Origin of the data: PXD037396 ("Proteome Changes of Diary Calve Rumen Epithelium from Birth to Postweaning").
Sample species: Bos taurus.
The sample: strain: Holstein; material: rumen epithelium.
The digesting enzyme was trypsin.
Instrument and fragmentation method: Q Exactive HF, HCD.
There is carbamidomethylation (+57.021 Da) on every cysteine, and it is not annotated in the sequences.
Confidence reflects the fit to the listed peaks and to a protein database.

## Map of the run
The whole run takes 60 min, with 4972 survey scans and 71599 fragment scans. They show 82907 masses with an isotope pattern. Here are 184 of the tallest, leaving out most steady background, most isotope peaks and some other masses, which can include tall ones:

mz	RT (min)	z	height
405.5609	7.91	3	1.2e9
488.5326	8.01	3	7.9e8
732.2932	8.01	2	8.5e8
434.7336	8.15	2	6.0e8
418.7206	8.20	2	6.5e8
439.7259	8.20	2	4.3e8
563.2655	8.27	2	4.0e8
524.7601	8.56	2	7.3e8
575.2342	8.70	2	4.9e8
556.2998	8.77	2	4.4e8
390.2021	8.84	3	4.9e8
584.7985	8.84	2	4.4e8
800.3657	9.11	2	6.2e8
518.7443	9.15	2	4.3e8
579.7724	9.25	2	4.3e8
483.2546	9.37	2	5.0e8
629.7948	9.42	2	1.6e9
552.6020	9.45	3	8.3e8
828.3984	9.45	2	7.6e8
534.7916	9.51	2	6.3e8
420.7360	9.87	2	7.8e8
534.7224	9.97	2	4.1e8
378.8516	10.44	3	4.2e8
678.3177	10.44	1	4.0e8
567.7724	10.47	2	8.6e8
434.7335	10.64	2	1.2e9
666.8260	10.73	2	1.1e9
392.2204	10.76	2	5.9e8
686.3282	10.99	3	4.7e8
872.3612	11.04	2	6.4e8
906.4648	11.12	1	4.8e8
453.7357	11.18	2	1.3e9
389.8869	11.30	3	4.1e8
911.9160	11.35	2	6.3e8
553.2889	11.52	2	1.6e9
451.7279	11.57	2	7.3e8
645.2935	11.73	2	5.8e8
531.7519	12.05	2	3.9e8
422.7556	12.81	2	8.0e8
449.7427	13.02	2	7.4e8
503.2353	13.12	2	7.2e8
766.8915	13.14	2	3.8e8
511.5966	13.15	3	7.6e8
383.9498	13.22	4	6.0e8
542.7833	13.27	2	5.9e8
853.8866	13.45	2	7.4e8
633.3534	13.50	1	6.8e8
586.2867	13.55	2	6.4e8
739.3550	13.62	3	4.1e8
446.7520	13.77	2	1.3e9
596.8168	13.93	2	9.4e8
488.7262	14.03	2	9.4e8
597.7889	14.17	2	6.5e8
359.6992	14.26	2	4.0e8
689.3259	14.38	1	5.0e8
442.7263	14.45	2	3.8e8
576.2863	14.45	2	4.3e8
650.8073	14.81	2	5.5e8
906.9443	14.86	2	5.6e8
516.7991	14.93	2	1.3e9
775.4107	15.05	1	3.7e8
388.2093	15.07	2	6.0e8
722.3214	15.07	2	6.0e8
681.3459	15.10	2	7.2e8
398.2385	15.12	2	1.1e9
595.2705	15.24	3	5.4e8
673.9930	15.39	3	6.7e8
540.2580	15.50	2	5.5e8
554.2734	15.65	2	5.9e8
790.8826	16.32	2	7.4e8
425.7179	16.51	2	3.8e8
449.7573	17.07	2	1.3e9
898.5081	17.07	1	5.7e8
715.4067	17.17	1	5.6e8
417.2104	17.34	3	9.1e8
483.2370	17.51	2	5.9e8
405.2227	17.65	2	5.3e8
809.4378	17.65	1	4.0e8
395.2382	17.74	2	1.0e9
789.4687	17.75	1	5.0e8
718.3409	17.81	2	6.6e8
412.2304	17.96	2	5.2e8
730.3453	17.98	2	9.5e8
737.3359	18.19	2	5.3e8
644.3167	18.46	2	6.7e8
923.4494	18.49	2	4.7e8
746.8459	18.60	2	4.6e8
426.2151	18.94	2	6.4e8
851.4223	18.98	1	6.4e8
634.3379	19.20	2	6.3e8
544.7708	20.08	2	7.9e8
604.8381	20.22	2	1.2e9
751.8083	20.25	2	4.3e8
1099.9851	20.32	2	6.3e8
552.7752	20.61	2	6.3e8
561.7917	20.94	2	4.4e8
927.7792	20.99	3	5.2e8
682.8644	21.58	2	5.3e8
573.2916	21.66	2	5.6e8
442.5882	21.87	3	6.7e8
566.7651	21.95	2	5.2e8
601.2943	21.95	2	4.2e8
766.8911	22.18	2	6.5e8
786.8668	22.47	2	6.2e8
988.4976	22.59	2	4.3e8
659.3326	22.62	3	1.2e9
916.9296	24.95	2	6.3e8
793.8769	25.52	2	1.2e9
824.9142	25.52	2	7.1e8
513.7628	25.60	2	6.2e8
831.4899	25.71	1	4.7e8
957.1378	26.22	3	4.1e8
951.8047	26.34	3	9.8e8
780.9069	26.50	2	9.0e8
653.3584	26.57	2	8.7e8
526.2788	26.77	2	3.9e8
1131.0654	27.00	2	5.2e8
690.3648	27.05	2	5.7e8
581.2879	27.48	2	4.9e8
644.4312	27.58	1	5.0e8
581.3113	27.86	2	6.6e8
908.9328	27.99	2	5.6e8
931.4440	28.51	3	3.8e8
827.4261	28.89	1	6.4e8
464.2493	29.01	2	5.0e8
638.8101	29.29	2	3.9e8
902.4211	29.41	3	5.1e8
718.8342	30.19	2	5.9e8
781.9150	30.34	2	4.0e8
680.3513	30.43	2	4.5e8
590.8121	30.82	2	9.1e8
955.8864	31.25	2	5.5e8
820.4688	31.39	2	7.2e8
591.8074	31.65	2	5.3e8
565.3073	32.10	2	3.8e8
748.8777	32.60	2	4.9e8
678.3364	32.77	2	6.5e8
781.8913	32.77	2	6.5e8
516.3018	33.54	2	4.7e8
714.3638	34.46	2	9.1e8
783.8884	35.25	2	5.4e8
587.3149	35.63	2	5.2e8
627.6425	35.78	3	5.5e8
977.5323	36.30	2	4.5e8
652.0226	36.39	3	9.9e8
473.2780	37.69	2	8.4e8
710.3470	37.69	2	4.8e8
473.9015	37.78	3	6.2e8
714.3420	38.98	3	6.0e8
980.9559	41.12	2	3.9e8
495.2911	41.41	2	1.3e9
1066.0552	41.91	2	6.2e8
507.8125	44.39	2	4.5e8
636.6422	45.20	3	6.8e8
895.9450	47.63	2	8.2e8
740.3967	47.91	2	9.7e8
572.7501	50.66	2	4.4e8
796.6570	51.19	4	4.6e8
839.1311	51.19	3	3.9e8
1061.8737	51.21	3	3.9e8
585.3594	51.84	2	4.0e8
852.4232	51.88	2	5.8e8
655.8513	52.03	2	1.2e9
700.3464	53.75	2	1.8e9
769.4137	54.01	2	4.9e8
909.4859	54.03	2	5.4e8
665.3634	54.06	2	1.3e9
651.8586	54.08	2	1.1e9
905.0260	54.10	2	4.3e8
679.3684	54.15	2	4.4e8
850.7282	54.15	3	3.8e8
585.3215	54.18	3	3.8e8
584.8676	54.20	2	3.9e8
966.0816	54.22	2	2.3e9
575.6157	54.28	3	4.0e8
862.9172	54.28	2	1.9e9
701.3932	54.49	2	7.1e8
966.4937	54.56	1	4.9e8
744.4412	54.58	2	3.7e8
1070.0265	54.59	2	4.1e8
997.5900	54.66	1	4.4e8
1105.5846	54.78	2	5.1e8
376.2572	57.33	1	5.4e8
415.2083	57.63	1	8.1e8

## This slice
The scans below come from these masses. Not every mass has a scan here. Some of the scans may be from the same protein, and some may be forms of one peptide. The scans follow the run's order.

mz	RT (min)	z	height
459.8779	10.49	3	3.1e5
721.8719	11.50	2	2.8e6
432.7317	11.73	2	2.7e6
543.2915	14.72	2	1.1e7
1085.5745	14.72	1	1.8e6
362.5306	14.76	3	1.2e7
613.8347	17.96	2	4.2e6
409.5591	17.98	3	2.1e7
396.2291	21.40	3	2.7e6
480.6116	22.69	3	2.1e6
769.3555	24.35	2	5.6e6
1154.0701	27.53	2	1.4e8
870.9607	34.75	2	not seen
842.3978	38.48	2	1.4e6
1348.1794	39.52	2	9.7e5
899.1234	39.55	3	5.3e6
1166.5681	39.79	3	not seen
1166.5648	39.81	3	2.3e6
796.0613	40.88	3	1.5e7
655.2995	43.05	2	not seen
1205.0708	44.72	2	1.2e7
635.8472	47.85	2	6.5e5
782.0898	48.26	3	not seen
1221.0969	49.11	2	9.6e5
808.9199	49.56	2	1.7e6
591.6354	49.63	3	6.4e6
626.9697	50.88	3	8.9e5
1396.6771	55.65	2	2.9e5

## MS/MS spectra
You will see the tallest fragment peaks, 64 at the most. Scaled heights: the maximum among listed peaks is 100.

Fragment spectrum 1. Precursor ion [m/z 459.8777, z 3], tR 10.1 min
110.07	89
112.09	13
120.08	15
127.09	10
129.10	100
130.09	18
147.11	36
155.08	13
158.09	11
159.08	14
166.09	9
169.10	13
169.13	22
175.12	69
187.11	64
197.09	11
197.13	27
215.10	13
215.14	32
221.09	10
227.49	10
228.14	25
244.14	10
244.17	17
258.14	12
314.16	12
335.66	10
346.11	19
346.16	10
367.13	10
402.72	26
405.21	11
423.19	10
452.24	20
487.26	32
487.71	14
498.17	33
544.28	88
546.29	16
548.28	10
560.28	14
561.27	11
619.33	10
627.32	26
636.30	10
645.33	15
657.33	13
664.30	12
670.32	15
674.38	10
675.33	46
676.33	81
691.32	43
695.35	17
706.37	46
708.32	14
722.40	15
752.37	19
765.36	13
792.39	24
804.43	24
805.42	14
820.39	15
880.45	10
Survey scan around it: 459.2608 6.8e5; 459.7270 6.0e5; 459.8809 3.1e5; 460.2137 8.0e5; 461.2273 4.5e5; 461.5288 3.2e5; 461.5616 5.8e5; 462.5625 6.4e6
Candidates, best first:
1. HNDMPIHEAADK [0.99]
Fragment annotation: 129.10 -> y1-H2O, 110.07 -> immonium H, 147.11 -> y1, 498.17 -> b4, 130.09 -> y1-NH3, 670.32 -> y6, 708.32 -> b6, 487.71 -> b8²⁺, 367.13 -> b3, 335.66 -> y6²⁺, 880.45 -> y8, 423.19 -> b7²⁺

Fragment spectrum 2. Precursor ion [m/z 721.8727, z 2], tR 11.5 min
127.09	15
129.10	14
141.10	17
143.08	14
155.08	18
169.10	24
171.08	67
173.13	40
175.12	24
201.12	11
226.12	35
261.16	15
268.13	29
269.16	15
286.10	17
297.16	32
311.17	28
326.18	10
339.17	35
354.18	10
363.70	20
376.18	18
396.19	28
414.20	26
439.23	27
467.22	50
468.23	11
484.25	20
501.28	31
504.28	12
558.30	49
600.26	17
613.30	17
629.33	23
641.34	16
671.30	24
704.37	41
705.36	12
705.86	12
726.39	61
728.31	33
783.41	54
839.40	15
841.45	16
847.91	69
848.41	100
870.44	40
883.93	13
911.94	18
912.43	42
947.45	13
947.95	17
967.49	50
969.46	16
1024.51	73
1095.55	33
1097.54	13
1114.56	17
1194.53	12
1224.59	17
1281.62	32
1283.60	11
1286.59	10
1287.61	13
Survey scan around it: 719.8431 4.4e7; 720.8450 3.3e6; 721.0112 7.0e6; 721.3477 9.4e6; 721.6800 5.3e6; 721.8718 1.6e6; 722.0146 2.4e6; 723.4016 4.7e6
Candidates, best first:
1. SIQCLTVHKN(deam)GGK [0.90]
Fragment annotation: 173.13 -> a2, 311.17 -> b3-H2O, 376.18 -> y4, 613.30 -> y11-NH3²⁺, 1114.56 -> y10, 641.34 -> y6, 841.45 -> y8, 261.16 -> y3, 129.10 -> y1-H2O, 1097.54 -> y10-NH3, 504.28 -> y5, 201.12 -> b2

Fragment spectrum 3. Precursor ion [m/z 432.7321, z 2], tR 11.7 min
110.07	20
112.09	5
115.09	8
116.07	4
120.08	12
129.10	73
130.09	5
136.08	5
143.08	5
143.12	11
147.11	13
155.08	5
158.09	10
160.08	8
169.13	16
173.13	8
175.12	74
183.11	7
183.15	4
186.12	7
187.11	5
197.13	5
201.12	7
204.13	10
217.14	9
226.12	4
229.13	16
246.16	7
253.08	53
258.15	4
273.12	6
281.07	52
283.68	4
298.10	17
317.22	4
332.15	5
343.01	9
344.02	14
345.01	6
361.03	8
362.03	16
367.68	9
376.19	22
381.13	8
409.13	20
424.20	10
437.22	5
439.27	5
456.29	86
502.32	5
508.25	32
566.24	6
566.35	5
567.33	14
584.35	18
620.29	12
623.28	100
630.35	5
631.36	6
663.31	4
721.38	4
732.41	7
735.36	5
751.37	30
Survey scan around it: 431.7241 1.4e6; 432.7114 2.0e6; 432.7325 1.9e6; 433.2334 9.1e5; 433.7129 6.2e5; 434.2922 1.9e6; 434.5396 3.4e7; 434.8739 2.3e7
Candidates, best first:
1. IKDAFDR [0.99]
Fragment annotation: 623.28 -> y5, 175.12 -> y1, 508.25 -> y4, 751.37 -> y6, 376.19 -> y6²⁺, 120.08 -> immonium F, 158.09 -> y1-NH3, 367.68 -> y6-NH3²⁺, 273.12 -> y2-NH3, 112.09 -> immonium R-NH3, 437.22 -> y3

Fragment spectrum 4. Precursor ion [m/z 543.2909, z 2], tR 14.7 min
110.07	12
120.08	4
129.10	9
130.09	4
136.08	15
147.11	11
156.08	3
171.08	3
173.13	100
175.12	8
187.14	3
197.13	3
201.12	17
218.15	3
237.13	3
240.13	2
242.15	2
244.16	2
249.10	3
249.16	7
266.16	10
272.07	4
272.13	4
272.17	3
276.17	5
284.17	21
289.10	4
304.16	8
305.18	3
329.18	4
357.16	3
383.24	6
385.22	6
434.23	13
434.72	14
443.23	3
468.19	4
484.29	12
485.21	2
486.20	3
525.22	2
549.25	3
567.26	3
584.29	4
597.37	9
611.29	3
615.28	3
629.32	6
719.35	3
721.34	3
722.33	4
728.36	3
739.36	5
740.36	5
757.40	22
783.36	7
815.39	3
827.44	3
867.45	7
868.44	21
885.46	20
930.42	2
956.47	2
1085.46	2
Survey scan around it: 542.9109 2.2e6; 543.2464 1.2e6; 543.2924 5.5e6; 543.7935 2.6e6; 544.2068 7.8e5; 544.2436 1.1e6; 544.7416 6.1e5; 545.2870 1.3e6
Relative to scan 2, the neutral mass is about 357.16 Da lighter. Recurring here: scan 2's b2. Moved by the same mass: scan 2's y5 to 147.11 (y1 here), y6 to 284.17 (y2 here), y8 to 484.29 (y4 here), y10 to 757.40 (y6 here).
Candidates, best first:
1. SIQCLTVHK [0.99]
Fragment annotation: 173.13 -> a2, 757.40 -> y6, 284.17 -> y2, 868.44 -> y7-NH3, 885.46 -> y7, 201.12 -> b2, 434.72 -> y7-NH3²⁺, 434.23 -> y7-H2O²⁺, 110.07 -> immonium H, 484.29 -> y4, 147.11 -> y1, 266.16 -> y2-H2O, 597.37 -> y5, 129.10 -> y1-H2O, 867.45 -> y7-H2O, 383.24 -> y3, 584.29 -> b5-H2O, 289.10 -> int(QC), 130.09 -> y1-NH3, 329.18 -> b3, 237.13 -> int(VH), 443.23 -> y7²⁺

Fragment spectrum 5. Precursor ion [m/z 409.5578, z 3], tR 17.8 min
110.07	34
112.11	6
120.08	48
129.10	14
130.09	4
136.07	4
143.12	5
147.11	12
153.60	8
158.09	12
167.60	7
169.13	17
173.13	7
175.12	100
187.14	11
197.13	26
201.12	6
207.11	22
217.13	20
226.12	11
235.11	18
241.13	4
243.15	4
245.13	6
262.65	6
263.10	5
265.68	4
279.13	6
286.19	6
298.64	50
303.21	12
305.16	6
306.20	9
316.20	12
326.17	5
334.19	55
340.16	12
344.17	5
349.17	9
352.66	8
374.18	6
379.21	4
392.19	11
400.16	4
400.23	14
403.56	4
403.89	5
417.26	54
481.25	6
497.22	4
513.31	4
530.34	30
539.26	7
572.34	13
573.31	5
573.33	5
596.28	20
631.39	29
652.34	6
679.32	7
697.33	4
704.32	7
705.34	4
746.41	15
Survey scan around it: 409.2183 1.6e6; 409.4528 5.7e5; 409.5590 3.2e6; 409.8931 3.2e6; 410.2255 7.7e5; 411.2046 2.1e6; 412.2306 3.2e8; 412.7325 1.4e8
Candidates, best first:
1. HESGKGTLRNK [0.95]
Fragment annotation: 417.26 -> y3, 298.64 -> b6²⁺, 110.07 -> immonium H, 530.34 -> y4, 631.39 -> y5, 596.28 -> b6, 400.23 -> y3-NH3, 129.10 -> y1-H2O, 340.16 -> b7-H2O²⁺, 316.20 -> y5²⁺, 147.11 -> y1, 349.17 -> b7²⁺, 539.26 -> b5, 679.32 -> b7-H2O, 403.89 -> precursor-NH3³⁺, 403.56 -> precursor-H2O³⁺, 243.15 -> y2-H2O, 130.09 -> y1-NH3, 697.33 -> b7, 513.31 -> y4-NH3, 265.68 -> y4²⁺

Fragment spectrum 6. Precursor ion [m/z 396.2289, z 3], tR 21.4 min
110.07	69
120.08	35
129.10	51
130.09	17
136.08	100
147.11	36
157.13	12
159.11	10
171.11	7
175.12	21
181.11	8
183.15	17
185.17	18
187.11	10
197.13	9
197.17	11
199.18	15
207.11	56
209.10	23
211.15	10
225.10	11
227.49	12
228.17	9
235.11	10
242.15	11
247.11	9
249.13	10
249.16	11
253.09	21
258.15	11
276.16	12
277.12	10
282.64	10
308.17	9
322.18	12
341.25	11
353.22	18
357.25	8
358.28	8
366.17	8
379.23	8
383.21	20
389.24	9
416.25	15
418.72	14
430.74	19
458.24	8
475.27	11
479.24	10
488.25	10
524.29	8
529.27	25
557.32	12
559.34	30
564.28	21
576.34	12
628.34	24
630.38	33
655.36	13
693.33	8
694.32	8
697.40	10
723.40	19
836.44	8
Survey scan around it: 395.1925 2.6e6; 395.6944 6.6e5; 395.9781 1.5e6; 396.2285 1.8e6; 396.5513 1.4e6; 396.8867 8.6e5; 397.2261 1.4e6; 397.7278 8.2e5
Candidates, best first: not identified

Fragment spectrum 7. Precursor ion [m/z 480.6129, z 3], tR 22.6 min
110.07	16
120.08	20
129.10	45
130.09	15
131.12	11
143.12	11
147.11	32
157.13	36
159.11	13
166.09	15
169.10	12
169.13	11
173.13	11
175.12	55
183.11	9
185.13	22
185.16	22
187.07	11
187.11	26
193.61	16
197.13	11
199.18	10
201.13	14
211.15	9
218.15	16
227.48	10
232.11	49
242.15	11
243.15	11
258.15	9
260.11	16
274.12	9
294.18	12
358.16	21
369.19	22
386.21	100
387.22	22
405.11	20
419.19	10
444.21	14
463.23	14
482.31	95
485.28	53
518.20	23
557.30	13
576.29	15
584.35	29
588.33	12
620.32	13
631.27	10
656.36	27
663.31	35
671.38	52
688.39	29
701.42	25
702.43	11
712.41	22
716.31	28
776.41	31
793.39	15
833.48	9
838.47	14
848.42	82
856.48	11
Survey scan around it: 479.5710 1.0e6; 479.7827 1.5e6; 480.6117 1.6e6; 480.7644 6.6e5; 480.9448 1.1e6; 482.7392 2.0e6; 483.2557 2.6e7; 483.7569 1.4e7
Candidates, best first:
1. VIKGEEISVVPNR [0.99]
Fragment annotation: 386.21 -> y3, 175.12 -> y1, 485.28 -> y4, 671.38 -> y6, 584.35 -> y5, 656.36 -> b6, 185.16 -> a2, 369.19 -> y3-NH3, 193.61 -> y3²⁺, 838.47 -> b8-H2O, 444.21 -> int(KGEE), 856.48 -> b8, 243.15 -> y4²⁺

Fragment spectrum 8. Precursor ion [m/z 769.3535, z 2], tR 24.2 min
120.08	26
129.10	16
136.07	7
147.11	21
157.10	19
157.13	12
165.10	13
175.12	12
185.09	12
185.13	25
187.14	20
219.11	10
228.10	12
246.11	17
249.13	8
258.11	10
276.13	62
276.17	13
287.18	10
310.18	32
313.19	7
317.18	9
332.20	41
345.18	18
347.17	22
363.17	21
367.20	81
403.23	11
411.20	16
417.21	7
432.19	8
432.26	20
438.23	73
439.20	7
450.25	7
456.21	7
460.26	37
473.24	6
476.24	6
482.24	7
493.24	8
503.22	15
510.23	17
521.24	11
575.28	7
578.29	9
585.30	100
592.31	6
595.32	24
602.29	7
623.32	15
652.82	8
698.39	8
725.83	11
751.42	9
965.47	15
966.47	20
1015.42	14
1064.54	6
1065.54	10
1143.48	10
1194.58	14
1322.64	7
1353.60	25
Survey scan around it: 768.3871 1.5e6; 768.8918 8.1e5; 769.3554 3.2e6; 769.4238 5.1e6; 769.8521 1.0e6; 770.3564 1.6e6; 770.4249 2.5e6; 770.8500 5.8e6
Candidates, best first:
1. SPPLQYDSCVDTR [0.90]
Fragment annotation: 1353.60 -> y11, 157.10 -> a2, 1015.42 -> y8, 276.17 -> y2, 175.12 -> y1, 185.09 -> b2, 725.83 -> y12²⁺, 1143.48 -> y9, 136.07 -> immonium Y, 473.24 -> y4-NH3

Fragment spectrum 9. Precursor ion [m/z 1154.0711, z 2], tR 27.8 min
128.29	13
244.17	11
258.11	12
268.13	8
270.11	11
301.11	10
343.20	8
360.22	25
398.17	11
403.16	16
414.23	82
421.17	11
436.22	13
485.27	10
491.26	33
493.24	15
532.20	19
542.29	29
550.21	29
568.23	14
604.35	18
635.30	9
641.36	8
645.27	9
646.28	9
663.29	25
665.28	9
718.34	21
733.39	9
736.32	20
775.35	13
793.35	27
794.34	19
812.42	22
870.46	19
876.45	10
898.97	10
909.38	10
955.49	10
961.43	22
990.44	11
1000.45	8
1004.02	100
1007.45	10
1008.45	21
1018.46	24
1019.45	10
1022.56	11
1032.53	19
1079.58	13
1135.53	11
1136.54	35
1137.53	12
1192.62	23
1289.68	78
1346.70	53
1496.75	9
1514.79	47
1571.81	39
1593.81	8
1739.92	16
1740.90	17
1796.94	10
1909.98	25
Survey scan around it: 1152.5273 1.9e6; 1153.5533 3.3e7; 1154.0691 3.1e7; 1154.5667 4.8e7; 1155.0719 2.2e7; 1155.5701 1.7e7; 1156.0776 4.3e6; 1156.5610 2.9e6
Candidates, best first: no peptide assigned

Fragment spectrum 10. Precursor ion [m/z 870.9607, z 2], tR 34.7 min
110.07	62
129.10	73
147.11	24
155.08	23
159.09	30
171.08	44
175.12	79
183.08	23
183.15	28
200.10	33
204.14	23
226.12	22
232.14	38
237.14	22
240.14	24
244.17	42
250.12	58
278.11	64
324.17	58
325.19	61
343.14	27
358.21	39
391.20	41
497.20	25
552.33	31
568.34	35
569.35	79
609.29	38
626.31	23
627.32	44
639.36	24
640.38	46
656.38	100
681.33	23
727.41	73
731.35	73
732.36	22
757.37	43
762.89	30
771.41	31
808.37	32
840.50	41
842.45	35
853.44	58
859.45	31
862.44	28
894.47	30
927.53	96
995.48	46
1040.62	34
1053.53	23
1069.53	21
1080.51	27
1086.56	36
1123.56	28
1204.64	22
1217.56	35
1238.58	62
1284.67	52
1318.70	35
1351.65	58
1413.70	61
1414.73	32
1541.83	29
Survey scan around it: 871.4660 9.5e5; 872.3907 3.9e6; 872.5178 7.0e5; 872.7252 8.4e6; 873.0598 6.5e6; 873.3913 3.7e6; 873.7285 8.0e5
Candidates, best first:
1. AQKEDELSLAPGDVIR [0.99]
Fragment annotation: 656.38 -> y6, 927.53 -> y9, 175.12 -> y1, 727.41 -> y7, 1413.70 -> y13, 1284.67 -> y12, 840.50 -> y8, 1040.62 -> y10, 200.10 -> b2, 771.41 -> y14²⁺, 762.89 -> y14-NH3²⁺, 1541.83 -> y14, 862.44 -> precursor-NH3²⁺, 639.36 -> y6-NH3, 183.08 -> b2-NH3, 226.12 -> int(APG)

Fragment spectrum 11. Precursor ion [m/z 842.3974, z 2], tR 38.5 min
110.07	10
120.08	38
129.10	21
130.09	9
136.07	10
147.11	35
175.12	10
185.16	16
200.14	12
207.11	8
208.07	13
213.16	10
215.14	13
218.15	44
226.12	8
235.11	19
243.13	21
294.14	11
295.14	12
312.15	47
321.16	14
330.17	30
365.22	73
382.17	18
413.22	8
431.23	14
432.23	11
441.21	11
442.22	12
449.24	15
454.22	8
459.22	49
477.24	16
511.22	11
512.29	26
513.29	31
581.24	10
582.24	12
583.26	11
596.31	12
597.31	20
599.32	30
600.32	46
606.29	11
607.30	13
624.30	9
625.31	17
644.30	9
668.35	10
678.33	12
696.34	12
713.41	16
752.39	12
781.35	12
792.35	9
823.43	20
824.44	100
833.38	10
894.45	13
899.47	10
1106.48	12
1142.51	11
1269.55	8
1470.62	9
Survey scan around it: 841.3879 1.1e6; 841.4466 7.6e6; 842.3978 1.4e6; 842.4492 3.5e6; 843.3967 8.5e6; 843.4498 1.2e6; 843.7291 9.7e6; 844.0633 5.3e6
Candidates, best first:
1. NNFDWLLHGSHDTK [0.90]
Fragment annotation: 120.08 -> immonium F, 147.11 -> y1, 129.10 -> y1-H2O, 597.31 -> y10²⁺, 382.17 -> y7-H2O²⁺, 894.45 -> y8, 781.35 -> y7, 833.38 -> precursor-H2O²⁺, 110.07 -> immonium H, 644.30 -> y6, 130.09 -> y1-NH3

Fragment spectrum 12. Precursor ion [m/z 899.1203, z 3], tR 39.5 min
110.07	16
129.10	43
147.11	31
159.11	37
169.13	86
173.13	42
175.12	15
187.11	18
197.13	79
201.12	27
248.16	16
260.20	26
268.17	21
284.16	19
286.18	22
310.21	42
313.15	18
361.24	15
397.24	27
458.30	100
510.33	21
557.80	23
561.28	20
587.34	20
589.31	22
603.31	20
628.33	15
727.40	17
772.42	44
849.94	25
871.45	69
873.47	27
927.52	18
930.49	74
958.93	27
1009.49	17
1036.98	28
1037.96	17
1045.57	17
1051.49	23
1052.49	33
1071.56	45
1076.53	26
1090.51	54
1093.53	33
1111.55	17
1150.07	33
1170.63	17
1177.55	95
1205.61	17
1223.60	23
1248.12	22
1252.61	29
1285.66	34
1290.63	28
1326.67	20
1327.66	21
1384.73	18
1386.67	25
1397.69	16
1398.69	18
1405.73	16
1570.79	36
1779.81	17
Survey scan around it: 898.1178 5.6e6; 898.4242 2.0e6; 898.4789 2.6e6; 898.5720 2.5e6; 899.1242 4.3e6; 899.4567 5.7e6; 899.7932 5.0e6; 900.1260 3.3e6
Candidates, best first:
1. LSPVILGVHGGSQCLSCGTGQEPTLK [0.99]
Fragment annotation: 458.30 -> y4, 1177.55 -> y11, 169.13 -> int(PV-CO), 197.13 -> int(PV), 930.49 -> y9, 1090.51 -> y10, 772.42 -> y7, 129.10 -> y1-H2O, 173.13 -> a2, 310.21 -> int(PVI), 1150.07 -> y22²⁺, 1093.53 -> y21²⁺, 147.11 -> y1, 1036.98 -> y20²⁺, 1290.63 -> y12, 201.12 -> b2, 958.93 -> y18²⁺, 873.47 -> y8, 397.24 -> b4, 260.20 -> y2, 1248.12 -> y24²⁺, 510.33 -> b5, 587.34 -> y5, 284.16 -> int(SPV), 1779.81 -> y17, 1405.73 -> b14, 110.07 -> immonium H, 361.24 -> y3

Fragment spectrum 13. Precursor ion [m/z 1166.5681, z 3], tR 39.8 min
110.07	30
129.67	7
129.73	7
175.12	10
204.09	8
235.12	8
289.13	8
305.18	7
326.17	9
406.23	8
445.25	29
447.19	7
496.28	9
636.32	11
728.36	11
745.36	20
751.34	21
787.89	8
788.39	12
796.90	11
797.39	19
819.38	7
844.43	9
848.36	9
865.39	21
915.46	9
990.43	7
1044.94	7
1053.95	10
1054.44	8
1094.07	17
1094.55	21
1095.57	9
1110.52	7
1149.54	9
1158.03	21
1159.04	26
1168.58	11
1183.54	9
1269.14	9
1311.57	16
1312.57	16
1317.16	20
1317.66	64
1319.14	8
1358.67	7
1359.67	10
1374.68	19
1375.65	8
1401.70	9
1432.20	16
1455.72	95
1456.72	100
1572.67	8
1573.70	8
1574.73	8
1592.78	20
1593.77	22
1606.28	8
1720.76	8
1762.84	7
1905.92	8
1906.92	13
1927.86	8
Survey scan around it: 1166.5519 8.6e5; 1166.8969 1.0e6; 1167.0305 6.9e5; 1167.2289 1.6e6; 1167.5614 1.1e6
Candidates, best first:
1. KCFSIDNPGYEPEVVAVHPGGETVAVGGADGNVR [0.90]
Fragment annotation: 1456.72 -> y16 isotope, 1455.72 -> y16, 110.07 -> immonium H, 445.25 -> y4, 865.39 -> b7, 751.34 -> b6, 1592.78 -> y17, 745.36 -> y8, 1317.16 -> y27²⁺, 1094.07 -> y23²⁺, 1312.57 -> b11 isotope, 1311.57 -> b11, 1906.92 -> b17 isotope, 788.39 -> y17-NH3²⁺, 636.32 -> b5, 796.90 -> y17²⁺, 728.36 -> y16²⁺, 175.12 -> y1, 1359.67 -> y15 isotope, 915.46 -> y10, 326.17 -> int(PEV), 848.36 -> b7-NH3, 496.28 -> int(PEVVA), 844.43 -> y9, 1183.54 -> b22-NH3²⁺, 1319.14 -> b25-NH3²⁺, 289.13 -> b2, 235.12 -> int(HP), 787.89 -> y17-H2O²⁺, 1905.92 -> b17, 1358.67 -> y15, 447.19 -> int(PGYE)

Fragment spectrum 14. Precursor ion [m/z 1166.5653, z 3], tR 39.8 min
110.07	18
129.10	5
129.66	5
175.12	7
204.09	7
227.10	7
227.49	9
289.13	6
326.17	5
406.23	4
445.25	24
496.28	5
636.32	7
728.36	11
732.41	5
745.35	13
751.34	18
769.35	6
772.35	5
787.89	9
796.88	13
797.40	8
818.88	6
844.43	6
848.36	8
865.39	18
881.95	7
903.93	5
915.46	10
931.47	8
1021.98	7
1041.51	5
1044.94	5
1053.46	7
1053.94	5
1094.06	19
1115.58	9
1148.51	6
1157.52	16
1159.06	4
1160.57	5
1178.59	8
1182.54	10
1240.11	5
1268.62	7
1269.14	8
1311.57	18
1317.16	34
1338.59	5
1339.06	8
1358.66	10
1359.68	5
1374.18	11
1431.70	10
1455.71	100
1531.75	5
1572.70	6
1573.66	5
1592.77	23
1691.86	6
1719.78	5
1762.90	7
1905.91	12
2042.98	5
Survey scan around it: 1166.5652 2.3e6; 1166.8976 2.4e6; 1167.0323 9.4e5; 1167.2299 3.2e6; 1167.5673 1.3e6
The same precursor as scan 13 and at about the same time. The peaks in common include that scan's y10, y15, y16, y16²⁺, y17, y17²⁺, y23²⁺ and y27²⁺.
Candidates, best first:
1. KCFSIDNPGYEPEVVAVHPGGETVAVGGADGNVR [0.99]
Fragment annotation: 1455.71 -> y16, 1317.16 -> y27²⁺, 445.25 -> y4, 1592.77 -> y17, 1094.06 -> y23²⁺, 1311.57 -> b11, 865.39 -> b7, 751.34 -> b6, 110.07 -> immonium H, 796.88 -> y17²⁺, 745.35 -> y8, 1905.91 -> b17, 1374.18 -> y28²⁺, 728.36 -> y16²⁺, 1431.70 -> y29²⁺, 915.46 -> y10, 1358.66 -> y15, 1182.54 -> b10, 787.89 -> y17-H2O²⁺, 1115.58 -> y12, 848.36 -> b7-NH3, 931.47 -> y20²⁺, 636.32 -> b5, 175.12 -> y1, 881.95 -> y19²⁺, 1021.98 -> b18²⁺, 1762.90 -> y19, 1268.62 -> y26²⁺, 227.10 -> int(EP), 769.35 -> b13²⁺, 289.13 -> b2, 818.88 -> b14²⁺, 844.43 -> y9, 1691.86 -> y18, 1160.57 -> precursor-H2O³⁺, 903.93 -> b16²⁺, 2042.98 -> b18, 326.17 -> int(PEV), 1531.75 -> y31²⁺, 496.28 -> int(PEVVA), 1240.11 -> y25²⁺

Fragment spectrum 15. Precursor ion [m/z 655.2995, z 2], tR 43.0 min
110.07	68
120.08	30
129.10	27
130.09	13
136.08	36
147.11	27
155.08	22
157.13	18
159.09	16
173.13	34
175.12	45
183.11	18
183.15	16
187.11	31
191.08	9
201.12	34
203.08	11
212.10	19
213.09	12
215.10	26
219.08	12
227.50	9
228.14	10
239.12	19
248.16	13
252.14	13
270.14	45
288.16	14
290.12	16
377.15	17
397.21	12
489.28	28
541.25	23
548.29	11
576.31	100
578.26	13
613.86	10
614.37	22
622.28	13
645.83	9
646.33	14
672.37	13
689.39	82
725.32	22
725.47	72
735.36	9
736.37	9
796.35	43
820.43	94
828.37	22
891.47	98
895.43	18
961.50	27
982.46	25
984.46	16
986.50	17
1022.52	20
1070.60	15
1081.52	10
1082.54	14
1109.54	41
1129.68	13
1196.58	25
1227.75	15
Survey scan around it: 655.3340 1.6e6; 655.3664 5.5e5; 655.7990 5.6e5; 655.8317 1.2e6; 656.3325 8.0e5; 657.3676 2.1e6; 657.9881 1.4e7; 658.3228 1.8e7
Candidates, best first:
1. (ac)-ADPGVCCFITK [0.90]
Fragment annotation: 120.08 -> immonium F, 129.10 -> y1-H2O, 147.11 -> y1, 541.25 -> y9²⁺, 828.37 -> y6, 984.46 -> y8, 130.09 -> y1-NH3, 248.16 -> y2, 1081.52 -> y9
Likely interfering peptide: LSSMAMISGLSGR (2+, m/z 655.33): 175.12 -> y1, 201.12 -> b2, 288.16 -> b3, 489.28 -> y5, 576.31 -> y6, 689.39 -> y7, 820.43 -> y8, 891.47 -> y9, 1022.52 -> y10, 1109.54 -> y11

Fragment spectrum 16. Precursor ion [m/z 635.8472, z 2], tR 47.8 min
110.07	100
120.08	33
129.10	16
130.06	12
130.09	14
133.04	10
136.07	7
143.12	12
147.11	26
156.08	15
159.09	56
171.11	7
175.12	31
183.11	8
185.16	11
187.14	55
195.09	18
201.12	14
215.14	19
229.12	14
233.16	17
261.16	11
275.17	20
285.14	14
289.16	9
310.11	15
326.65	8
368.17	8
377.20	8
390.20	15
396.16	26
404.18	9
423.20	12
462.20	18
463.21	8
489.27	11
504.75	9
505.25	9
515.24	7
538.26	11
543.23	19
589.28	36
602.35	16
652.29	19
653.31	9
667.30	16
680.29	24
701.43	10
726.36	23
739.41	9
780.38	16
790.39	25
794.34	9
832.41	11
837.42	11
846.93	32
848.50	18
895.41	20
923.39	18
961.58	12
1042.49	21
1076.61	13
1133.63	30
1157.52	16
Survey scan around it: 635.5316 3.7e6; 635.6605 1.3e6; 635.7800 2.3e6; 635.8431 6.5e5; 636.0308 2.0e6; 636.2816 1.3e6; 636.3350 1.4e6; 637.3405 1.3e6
Candidates, best first:
1. HGDIFTVLVGGR [0.99]
Fragment annotation: 110.07 -> immonium H, 120.08 -> immonium F, 175.12 -> y1, 1133.63 -> y11, 195.09 -> b2, 848.50 -> y8, 310.11 -> b3, 1076.61 -> y10, 423.20 -> b4, 961.58 -> y9, 701.43 -> y7, 653.31 -> b6-H2O, 289.16 -> y3

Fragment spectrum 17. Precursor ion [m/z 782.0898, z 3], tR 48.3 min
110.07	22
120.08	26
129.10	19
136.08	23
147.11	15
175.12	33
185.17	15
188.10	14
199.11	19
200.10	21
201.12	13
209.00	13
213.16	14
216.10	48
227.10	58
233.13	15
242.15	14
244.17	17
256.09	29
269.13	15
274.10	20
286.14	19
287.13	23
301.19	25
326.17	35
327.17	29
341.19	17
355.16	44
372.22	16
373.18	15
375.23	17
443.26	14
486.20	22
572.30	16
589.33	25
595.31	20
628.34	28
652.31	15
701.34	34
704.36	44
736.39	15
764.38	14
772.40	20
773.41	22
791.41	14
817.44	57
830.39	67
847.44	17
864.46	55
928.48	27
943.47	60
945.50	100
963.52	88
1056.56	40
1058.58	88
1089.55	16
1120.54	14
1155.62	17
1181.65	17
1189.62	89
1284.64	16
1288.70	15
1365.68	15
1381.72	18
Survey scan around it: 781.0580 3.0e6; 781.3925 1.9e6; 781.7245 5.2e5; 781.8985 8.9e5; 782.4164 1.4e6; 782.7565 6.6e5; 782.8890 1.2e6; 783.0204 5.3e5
Candidates, best first:
1. VLSVHEAQVPEVLLEEEAAGPK [0.90]
Fragment annotation: 1189.62 -> b11, 963.52 -> b9, 830.39 -> y8, 943.47 -> y9, 864.46 -> b8, 1056.56 -> y10, 326.17 -> int(VPE), 701.34 -> y7, 301.19 -> y3, 110.07 -> immonium H, 200.10 -> int(AAG), 595.31 -> b11²⁺, 129.10 -> y1-H2O, 1381.72 -> y13, 847.44 -> b8-NH3, 244.17 -> y2, 1155.62 -> y11, 372.22 -> y4, 572.30 -> y6, 736.39 -> b7, 1288.70 -> b12, 147.11 -> y1, 185.17 -> a2, 213.16 -> b2, 443.26 -> y5
Likely interfering peptide: EGSVMLQIDVDTVR (2+, m/z 781.40): 175.12 -> y1, 274.10 -> b3, 375.23 -> y3, 589.33 -> y5, 704.36 -> y6, 817.44 -> y7, 945.50 -> y8, 1058.58 -> y9

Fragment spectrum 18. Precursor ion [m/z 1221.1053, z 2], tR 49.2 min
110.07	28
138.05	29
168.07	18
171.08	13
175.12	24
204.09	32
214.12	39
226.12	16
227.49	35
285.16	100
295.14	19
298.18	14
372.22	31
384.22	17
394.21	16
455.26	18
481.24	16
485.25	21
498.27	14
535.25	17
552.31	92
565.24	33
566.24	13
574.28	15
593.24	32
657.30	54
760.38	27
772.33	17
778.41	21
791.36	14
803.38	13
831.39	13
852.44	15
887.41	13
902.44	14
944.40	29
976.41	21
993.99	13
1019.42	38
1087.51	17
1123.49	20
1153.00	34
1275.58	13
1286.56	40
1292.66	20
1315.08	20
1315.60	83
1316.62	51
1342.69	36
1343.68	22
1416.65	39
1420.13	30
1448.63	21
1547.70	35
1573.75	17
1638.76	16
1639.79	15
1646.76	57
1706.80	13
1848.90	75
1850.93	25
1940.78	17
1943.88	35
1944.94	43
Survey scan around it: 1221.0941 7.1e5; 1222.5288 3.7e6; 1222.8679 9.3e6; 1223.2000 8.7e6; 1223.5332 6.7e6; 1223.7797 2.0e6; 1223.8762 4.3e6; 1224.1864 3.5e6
Candidates, best first:
1. VNAVNPTVVMTPMGQAAWSDPQK [0.99]
Fragment annotation: 285.16 -> b3, 1315.60 -> y12, 1646.76 -> y15, 1416.65 -> y13, 214.12 -> b2, 1547.70 -> y14, 372.22 -> y3, 778.41 -> b8-NH3, 384.22 -> b4, 1087.51 -> y10, 481.24 -> b5-NH3, 574.28 -> y5, 298.18 -> int(PTV), 902.44 -> y8, 498.27 -> b5, 831.39 -> y7

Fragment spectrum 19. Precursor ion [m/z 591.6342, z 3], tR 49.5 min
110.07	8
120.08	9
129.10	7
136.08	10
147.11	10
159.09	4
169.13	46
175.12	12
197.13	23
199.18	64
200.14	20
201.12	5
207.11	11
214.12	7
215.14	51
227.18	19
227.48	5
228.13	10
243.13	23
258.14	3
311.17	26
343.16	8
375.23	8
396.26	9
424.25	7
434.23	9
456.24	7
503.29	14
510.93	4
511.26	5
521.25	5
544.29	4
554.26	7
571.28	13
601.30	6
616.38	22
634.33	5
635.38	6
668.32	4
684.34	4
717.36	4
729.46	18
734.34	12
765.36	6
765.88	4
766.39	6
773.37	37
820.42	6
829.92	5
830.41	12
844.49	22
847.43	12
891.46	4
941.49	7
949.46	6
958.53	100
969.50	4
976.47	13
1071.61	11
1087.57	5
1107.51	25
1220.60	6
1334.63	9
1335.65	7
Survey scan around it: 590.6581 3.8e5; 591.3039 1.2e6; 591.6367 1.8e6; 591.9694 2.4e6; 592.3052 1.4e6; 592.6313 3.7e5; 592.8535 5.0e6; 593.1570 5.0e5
Candidates, best first:
1. LEPVNIMELYHSAEK [0.99]
Fragment annotation: 215.14 -> a2, 311.17 -> int(PVN), 1107.51 -> y9, 243.13 -> b2, 571.28 -> y5, 976.47 -> y8, 830.41 -> y14²⁺, 734.34 -> y6, 847.43 -> y7, 136.08 -> immonium Y, 147.11 -> y1, 1334.63 -> y11, 434.23 -> y4, 110.07 -> immonium H, 424.25 -> int(PVNI), 554.26 -> y9²⁺, 129.10 -> y1-H2O, 1220.60 -> y10, 766.39 -> y13²⁺ isotope, 511.26 -> y13³⁺ isotope, 684.34 -> int(PVNIME), 510.93 -> y13³⁺, 765.88 -> y13²⁺, 717.36 -> y12²⁺, 258.14 -> y2-H2O
Likely interfering peptide: SFEWLSQMR (2+, m/z 592.28): 175.12 -> y1, 521.25 -> y4, 634.33 -> y5, 820.42 -> y6, 949.46 -> y7

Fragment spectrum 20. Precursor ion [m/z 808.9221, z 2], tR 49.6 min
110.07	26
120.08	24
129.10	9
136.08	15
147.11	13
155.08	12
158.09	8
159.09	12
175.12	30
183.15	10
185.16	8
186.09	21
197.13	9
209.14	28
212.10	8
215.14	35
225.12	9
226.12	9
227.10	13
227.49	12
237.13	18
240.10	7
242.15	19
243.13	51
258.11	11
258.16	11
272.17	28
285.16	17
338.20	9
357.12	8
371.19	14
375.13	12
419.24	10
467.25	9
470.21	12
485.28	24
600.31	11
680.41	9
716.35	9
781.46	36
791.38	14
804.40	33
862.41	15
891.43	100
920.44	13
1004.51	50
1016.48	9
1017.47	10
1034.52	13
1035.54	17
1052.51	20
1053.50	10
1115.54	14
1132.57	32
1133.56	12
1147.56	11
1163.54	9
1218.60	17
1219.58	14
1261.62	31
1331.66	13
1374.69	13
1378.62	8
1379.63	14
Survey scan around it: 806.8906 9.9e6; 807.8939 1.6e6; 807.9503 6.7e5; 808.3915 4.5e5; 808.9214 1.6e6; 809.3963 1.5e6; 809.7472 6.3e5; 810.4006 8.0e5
Candidates, best first:
1. ELLEQISGFDNVPR [0.99]
Fragment annotation: 891.43 -> y8, 243.13 -> b2, 1004.51 -> y9, 215.14 -> a2, 804.40 -> y7, 1261.62 -> y11, 175.12 -> y1, 272.17 -> y2, 120.08 -> immonium F, 485.28 -> y4, 242.15 -> int(QI), 1115.54 -> b10-NH3, 1374.69 -> y12, 258.11 -> int(EQ), 600.31 -> y5, 467.25 -> b4-H2O, 225.12 -> b2-H2O, 197.13 -> int(VP), 338.20 -> b3-H2O, 158.09 -> y1-NH3, 240.10 -> int(EQ-H2O)

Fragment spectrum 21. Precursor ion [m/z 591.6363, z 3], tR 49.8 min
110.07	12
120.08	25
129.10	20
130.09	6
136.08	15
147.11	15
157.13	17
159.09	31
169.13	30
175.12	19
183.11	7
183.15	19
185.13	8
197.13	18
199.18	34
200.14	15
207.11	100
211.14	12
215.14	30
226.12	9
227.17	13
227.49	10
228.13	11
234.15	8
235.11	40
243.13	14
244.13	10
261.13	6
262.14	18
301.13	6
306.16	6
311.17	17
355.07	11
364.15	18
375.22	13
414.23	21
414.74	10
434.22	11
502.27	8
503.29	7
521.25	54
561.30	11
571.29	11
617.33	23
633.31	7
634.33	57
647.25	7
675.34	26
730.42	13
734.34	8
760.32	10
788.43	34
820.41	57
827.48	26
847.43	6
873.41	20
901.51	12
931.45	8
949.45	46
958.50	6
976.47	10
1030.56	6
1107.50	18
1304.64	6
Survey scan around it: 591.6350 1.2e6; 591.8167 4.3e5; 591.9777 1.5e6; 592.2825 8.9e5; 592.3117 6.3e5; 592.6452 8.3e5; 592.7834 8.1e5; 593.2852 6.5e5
Same precursor as scan 19 and at about the same time. The peaks in common include scan 19's b2, y1, y4, y5, y6, y7, y8 and y9.
Candidates, best first:
1. LEPVNIMELYHSAEK [0.90]
Fragment annotation: 215.14 -> a2, 129.10 -> y1-H2O, 1107.50 -> y9, 147.11 -> y1, 136.08 -> immonium Y, 243.13 -> b2, 110.07 -> immonium H, 434.22 -> y4, 571.29 -> y5, 976.47 -> y8, 734.34 -> y6, 847.43 -> y7, 130.09 -> y1-NH3
Likely interfering peptide: SFEWLSQMR (2+, m/z 592.28): 175.12 -> y1, 235.11 -> b2, 306.16 -> y2, 364.15 -> b3, 521.25 -> y4, 634.33 -> y5, 820.41 -> y6, 949.45 -> y7

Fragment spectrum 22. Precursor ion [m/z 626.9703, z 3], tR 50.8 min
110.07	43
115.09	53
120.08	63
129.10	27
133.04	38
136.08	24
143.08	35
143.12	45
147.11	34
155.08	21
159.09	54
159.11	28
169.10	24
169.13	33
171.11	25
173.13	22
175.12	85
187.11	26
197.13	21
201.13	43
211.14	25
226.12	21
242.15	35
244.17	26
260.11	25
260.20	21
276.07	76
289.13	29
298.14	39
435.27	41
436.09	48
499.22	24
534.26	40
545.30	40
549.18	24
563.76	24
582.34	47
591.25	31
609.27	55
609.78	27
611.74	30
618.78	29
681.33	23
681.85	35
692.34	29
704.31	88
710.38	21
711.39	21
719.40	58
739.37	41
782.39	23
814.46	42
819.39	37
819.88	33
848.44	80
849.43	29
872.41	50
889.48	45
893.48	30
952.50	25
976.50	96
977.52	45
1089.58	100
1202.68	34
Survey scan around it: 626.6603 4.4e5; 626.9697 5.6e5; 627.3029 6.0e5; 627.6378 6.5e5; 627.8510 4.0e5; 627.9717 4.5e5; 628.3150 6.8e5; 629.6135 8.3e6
Candidates, best first:
1. AAVCDCLLQEHFFLR [0.99]
Fragment annotation: 1089.58 -> y8, 976.50 -> y7, 175.12 -> y1, 848.44 -> y6, 120.08 -> immonium F, 719.40 -> y5, 115.09 -> a2, 436.09 -> int(CDC), 582.34 -> y4, 110.07 -> immonium H, 435.27 -> y3, 739.37 -> y11²⁺, 545.30 -> y8²⁺, 133.04 -> immonium C(cam), 819.39 -> y12²⁺, 143.08 -> b2, 242.15 -> b3, 681.85 -> y10²⁺, 1202.68 -> y9, 549.18 -> int(CDCL)

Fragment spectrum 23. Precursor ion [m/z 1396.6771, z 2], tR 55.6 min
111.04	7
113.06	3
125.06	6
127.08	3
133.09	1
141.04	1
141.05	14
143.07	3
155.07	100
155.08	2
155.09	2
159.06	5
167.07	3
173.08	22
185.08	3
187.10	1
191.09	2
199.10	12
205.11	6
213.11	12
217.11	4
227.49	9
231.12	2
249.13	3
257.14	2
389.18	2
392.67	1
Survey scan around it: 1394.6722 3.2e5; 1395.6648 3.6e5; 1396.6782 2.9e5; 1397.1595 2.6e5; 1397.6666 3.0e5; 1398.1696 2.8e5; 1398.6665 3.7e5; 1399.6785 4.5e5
Candidates, best first: unknown

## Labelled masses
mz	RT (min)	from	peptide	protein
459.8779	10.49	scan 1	HNDMPIHEAADK	UBR4
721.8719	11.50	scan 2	SIQCLTVHKN(deam)GGK	WDR1
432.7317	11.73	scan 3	IKDAFDR	PGD
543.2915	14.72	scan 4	SIQCLTVHK	WDR1
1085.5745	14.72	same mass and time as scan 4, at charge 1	SIQCLTVHK	WDR1
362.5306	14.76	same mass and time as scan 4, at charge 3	SIQCLTVHK	WDR1
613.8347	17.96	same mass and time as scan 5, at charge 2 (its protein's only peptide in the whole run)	HESGKGTLRNK	HTR3C (rests on one peptide)
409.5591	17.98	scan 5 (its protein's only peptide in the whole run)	HESGKGTLRNK	HTR3C (rests on one peptide)
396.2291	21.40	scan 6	unlabelled	-
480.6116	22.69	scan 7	VIKGEEISVVPNR	IL1F5
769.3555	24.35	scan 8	SPPLQYDSCVDTR	ZC3HAV1
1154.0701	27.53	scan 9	unlabelled	-
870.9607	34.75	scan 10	AQKEDELSLAPGDVIR	SH3D21
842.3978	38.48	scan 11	NNFDWLLHGSHDTK	ZC3HAV1
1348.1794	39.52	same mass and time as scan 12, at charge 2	LSPVILGVHGGSQCLSCGTGQEPTLK	IL1F5
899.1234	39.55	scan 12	LSPVILGVHGGSQCLSCGTGQEPTLK	IL1F5
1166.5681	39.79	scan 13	KCFSIDNPGYEPEVVAVHPGGETVAVGGADGNVR	WDR1
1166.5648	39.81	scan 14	KCFSIDNPGYEPEVVAVHPGGETVAVGGADGNVR	WDR1
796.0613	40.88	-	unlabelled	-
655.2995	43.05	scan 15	(ac)-ADPGVCCFITK	ZC3HAV1
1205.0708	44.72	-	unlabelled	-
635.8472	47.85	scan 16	HGDIFTVLVGGR	PTGIS
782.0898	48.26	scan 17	VLSVHEAQVPEVLLEEEAAGPK	SH3D21
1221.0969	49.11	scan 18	VNAVNPTVVMTPMGQAAWSDPQK	DCXR
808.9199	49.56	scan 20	ELLEQISGFDNVPR	LYAR
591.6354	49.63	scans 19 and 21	LEPVNIMELYHSAEK	IL1F5
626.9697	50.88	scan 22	AAVCDCLLQEHFFLR	MRPS30
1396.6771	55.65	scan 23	unlabelled	-

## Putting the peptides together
- Scans 2, 4, 13 and 14: 3 peptides of WD repeat-containing protein 1 (WDR1, Q2KJH4). These scans cover residues 322-334 and 437-470 of its 606 residues.
- Scans 7, 12, 19 and 21: 3 peptides of Interleukin-1 (IL1F5, Q0VC52). These scans cover residues 36-48 and 54-94 of its 155 residues.
- Scans 8, 11 and 15: 3 peptides of Zinc finger CCCH-type containing, antiviral 1 (ZC3HAV1, E1BCF8). These scans cover residues 2-12, 790-803 and 849-861 of its 896 residues.
- Scans 10 and 17: 2 peptides of SH3 domain containing 21 (SH3D21, F1MWB6). These scans cover residues 11-26 and 433-454 of its 676 residues.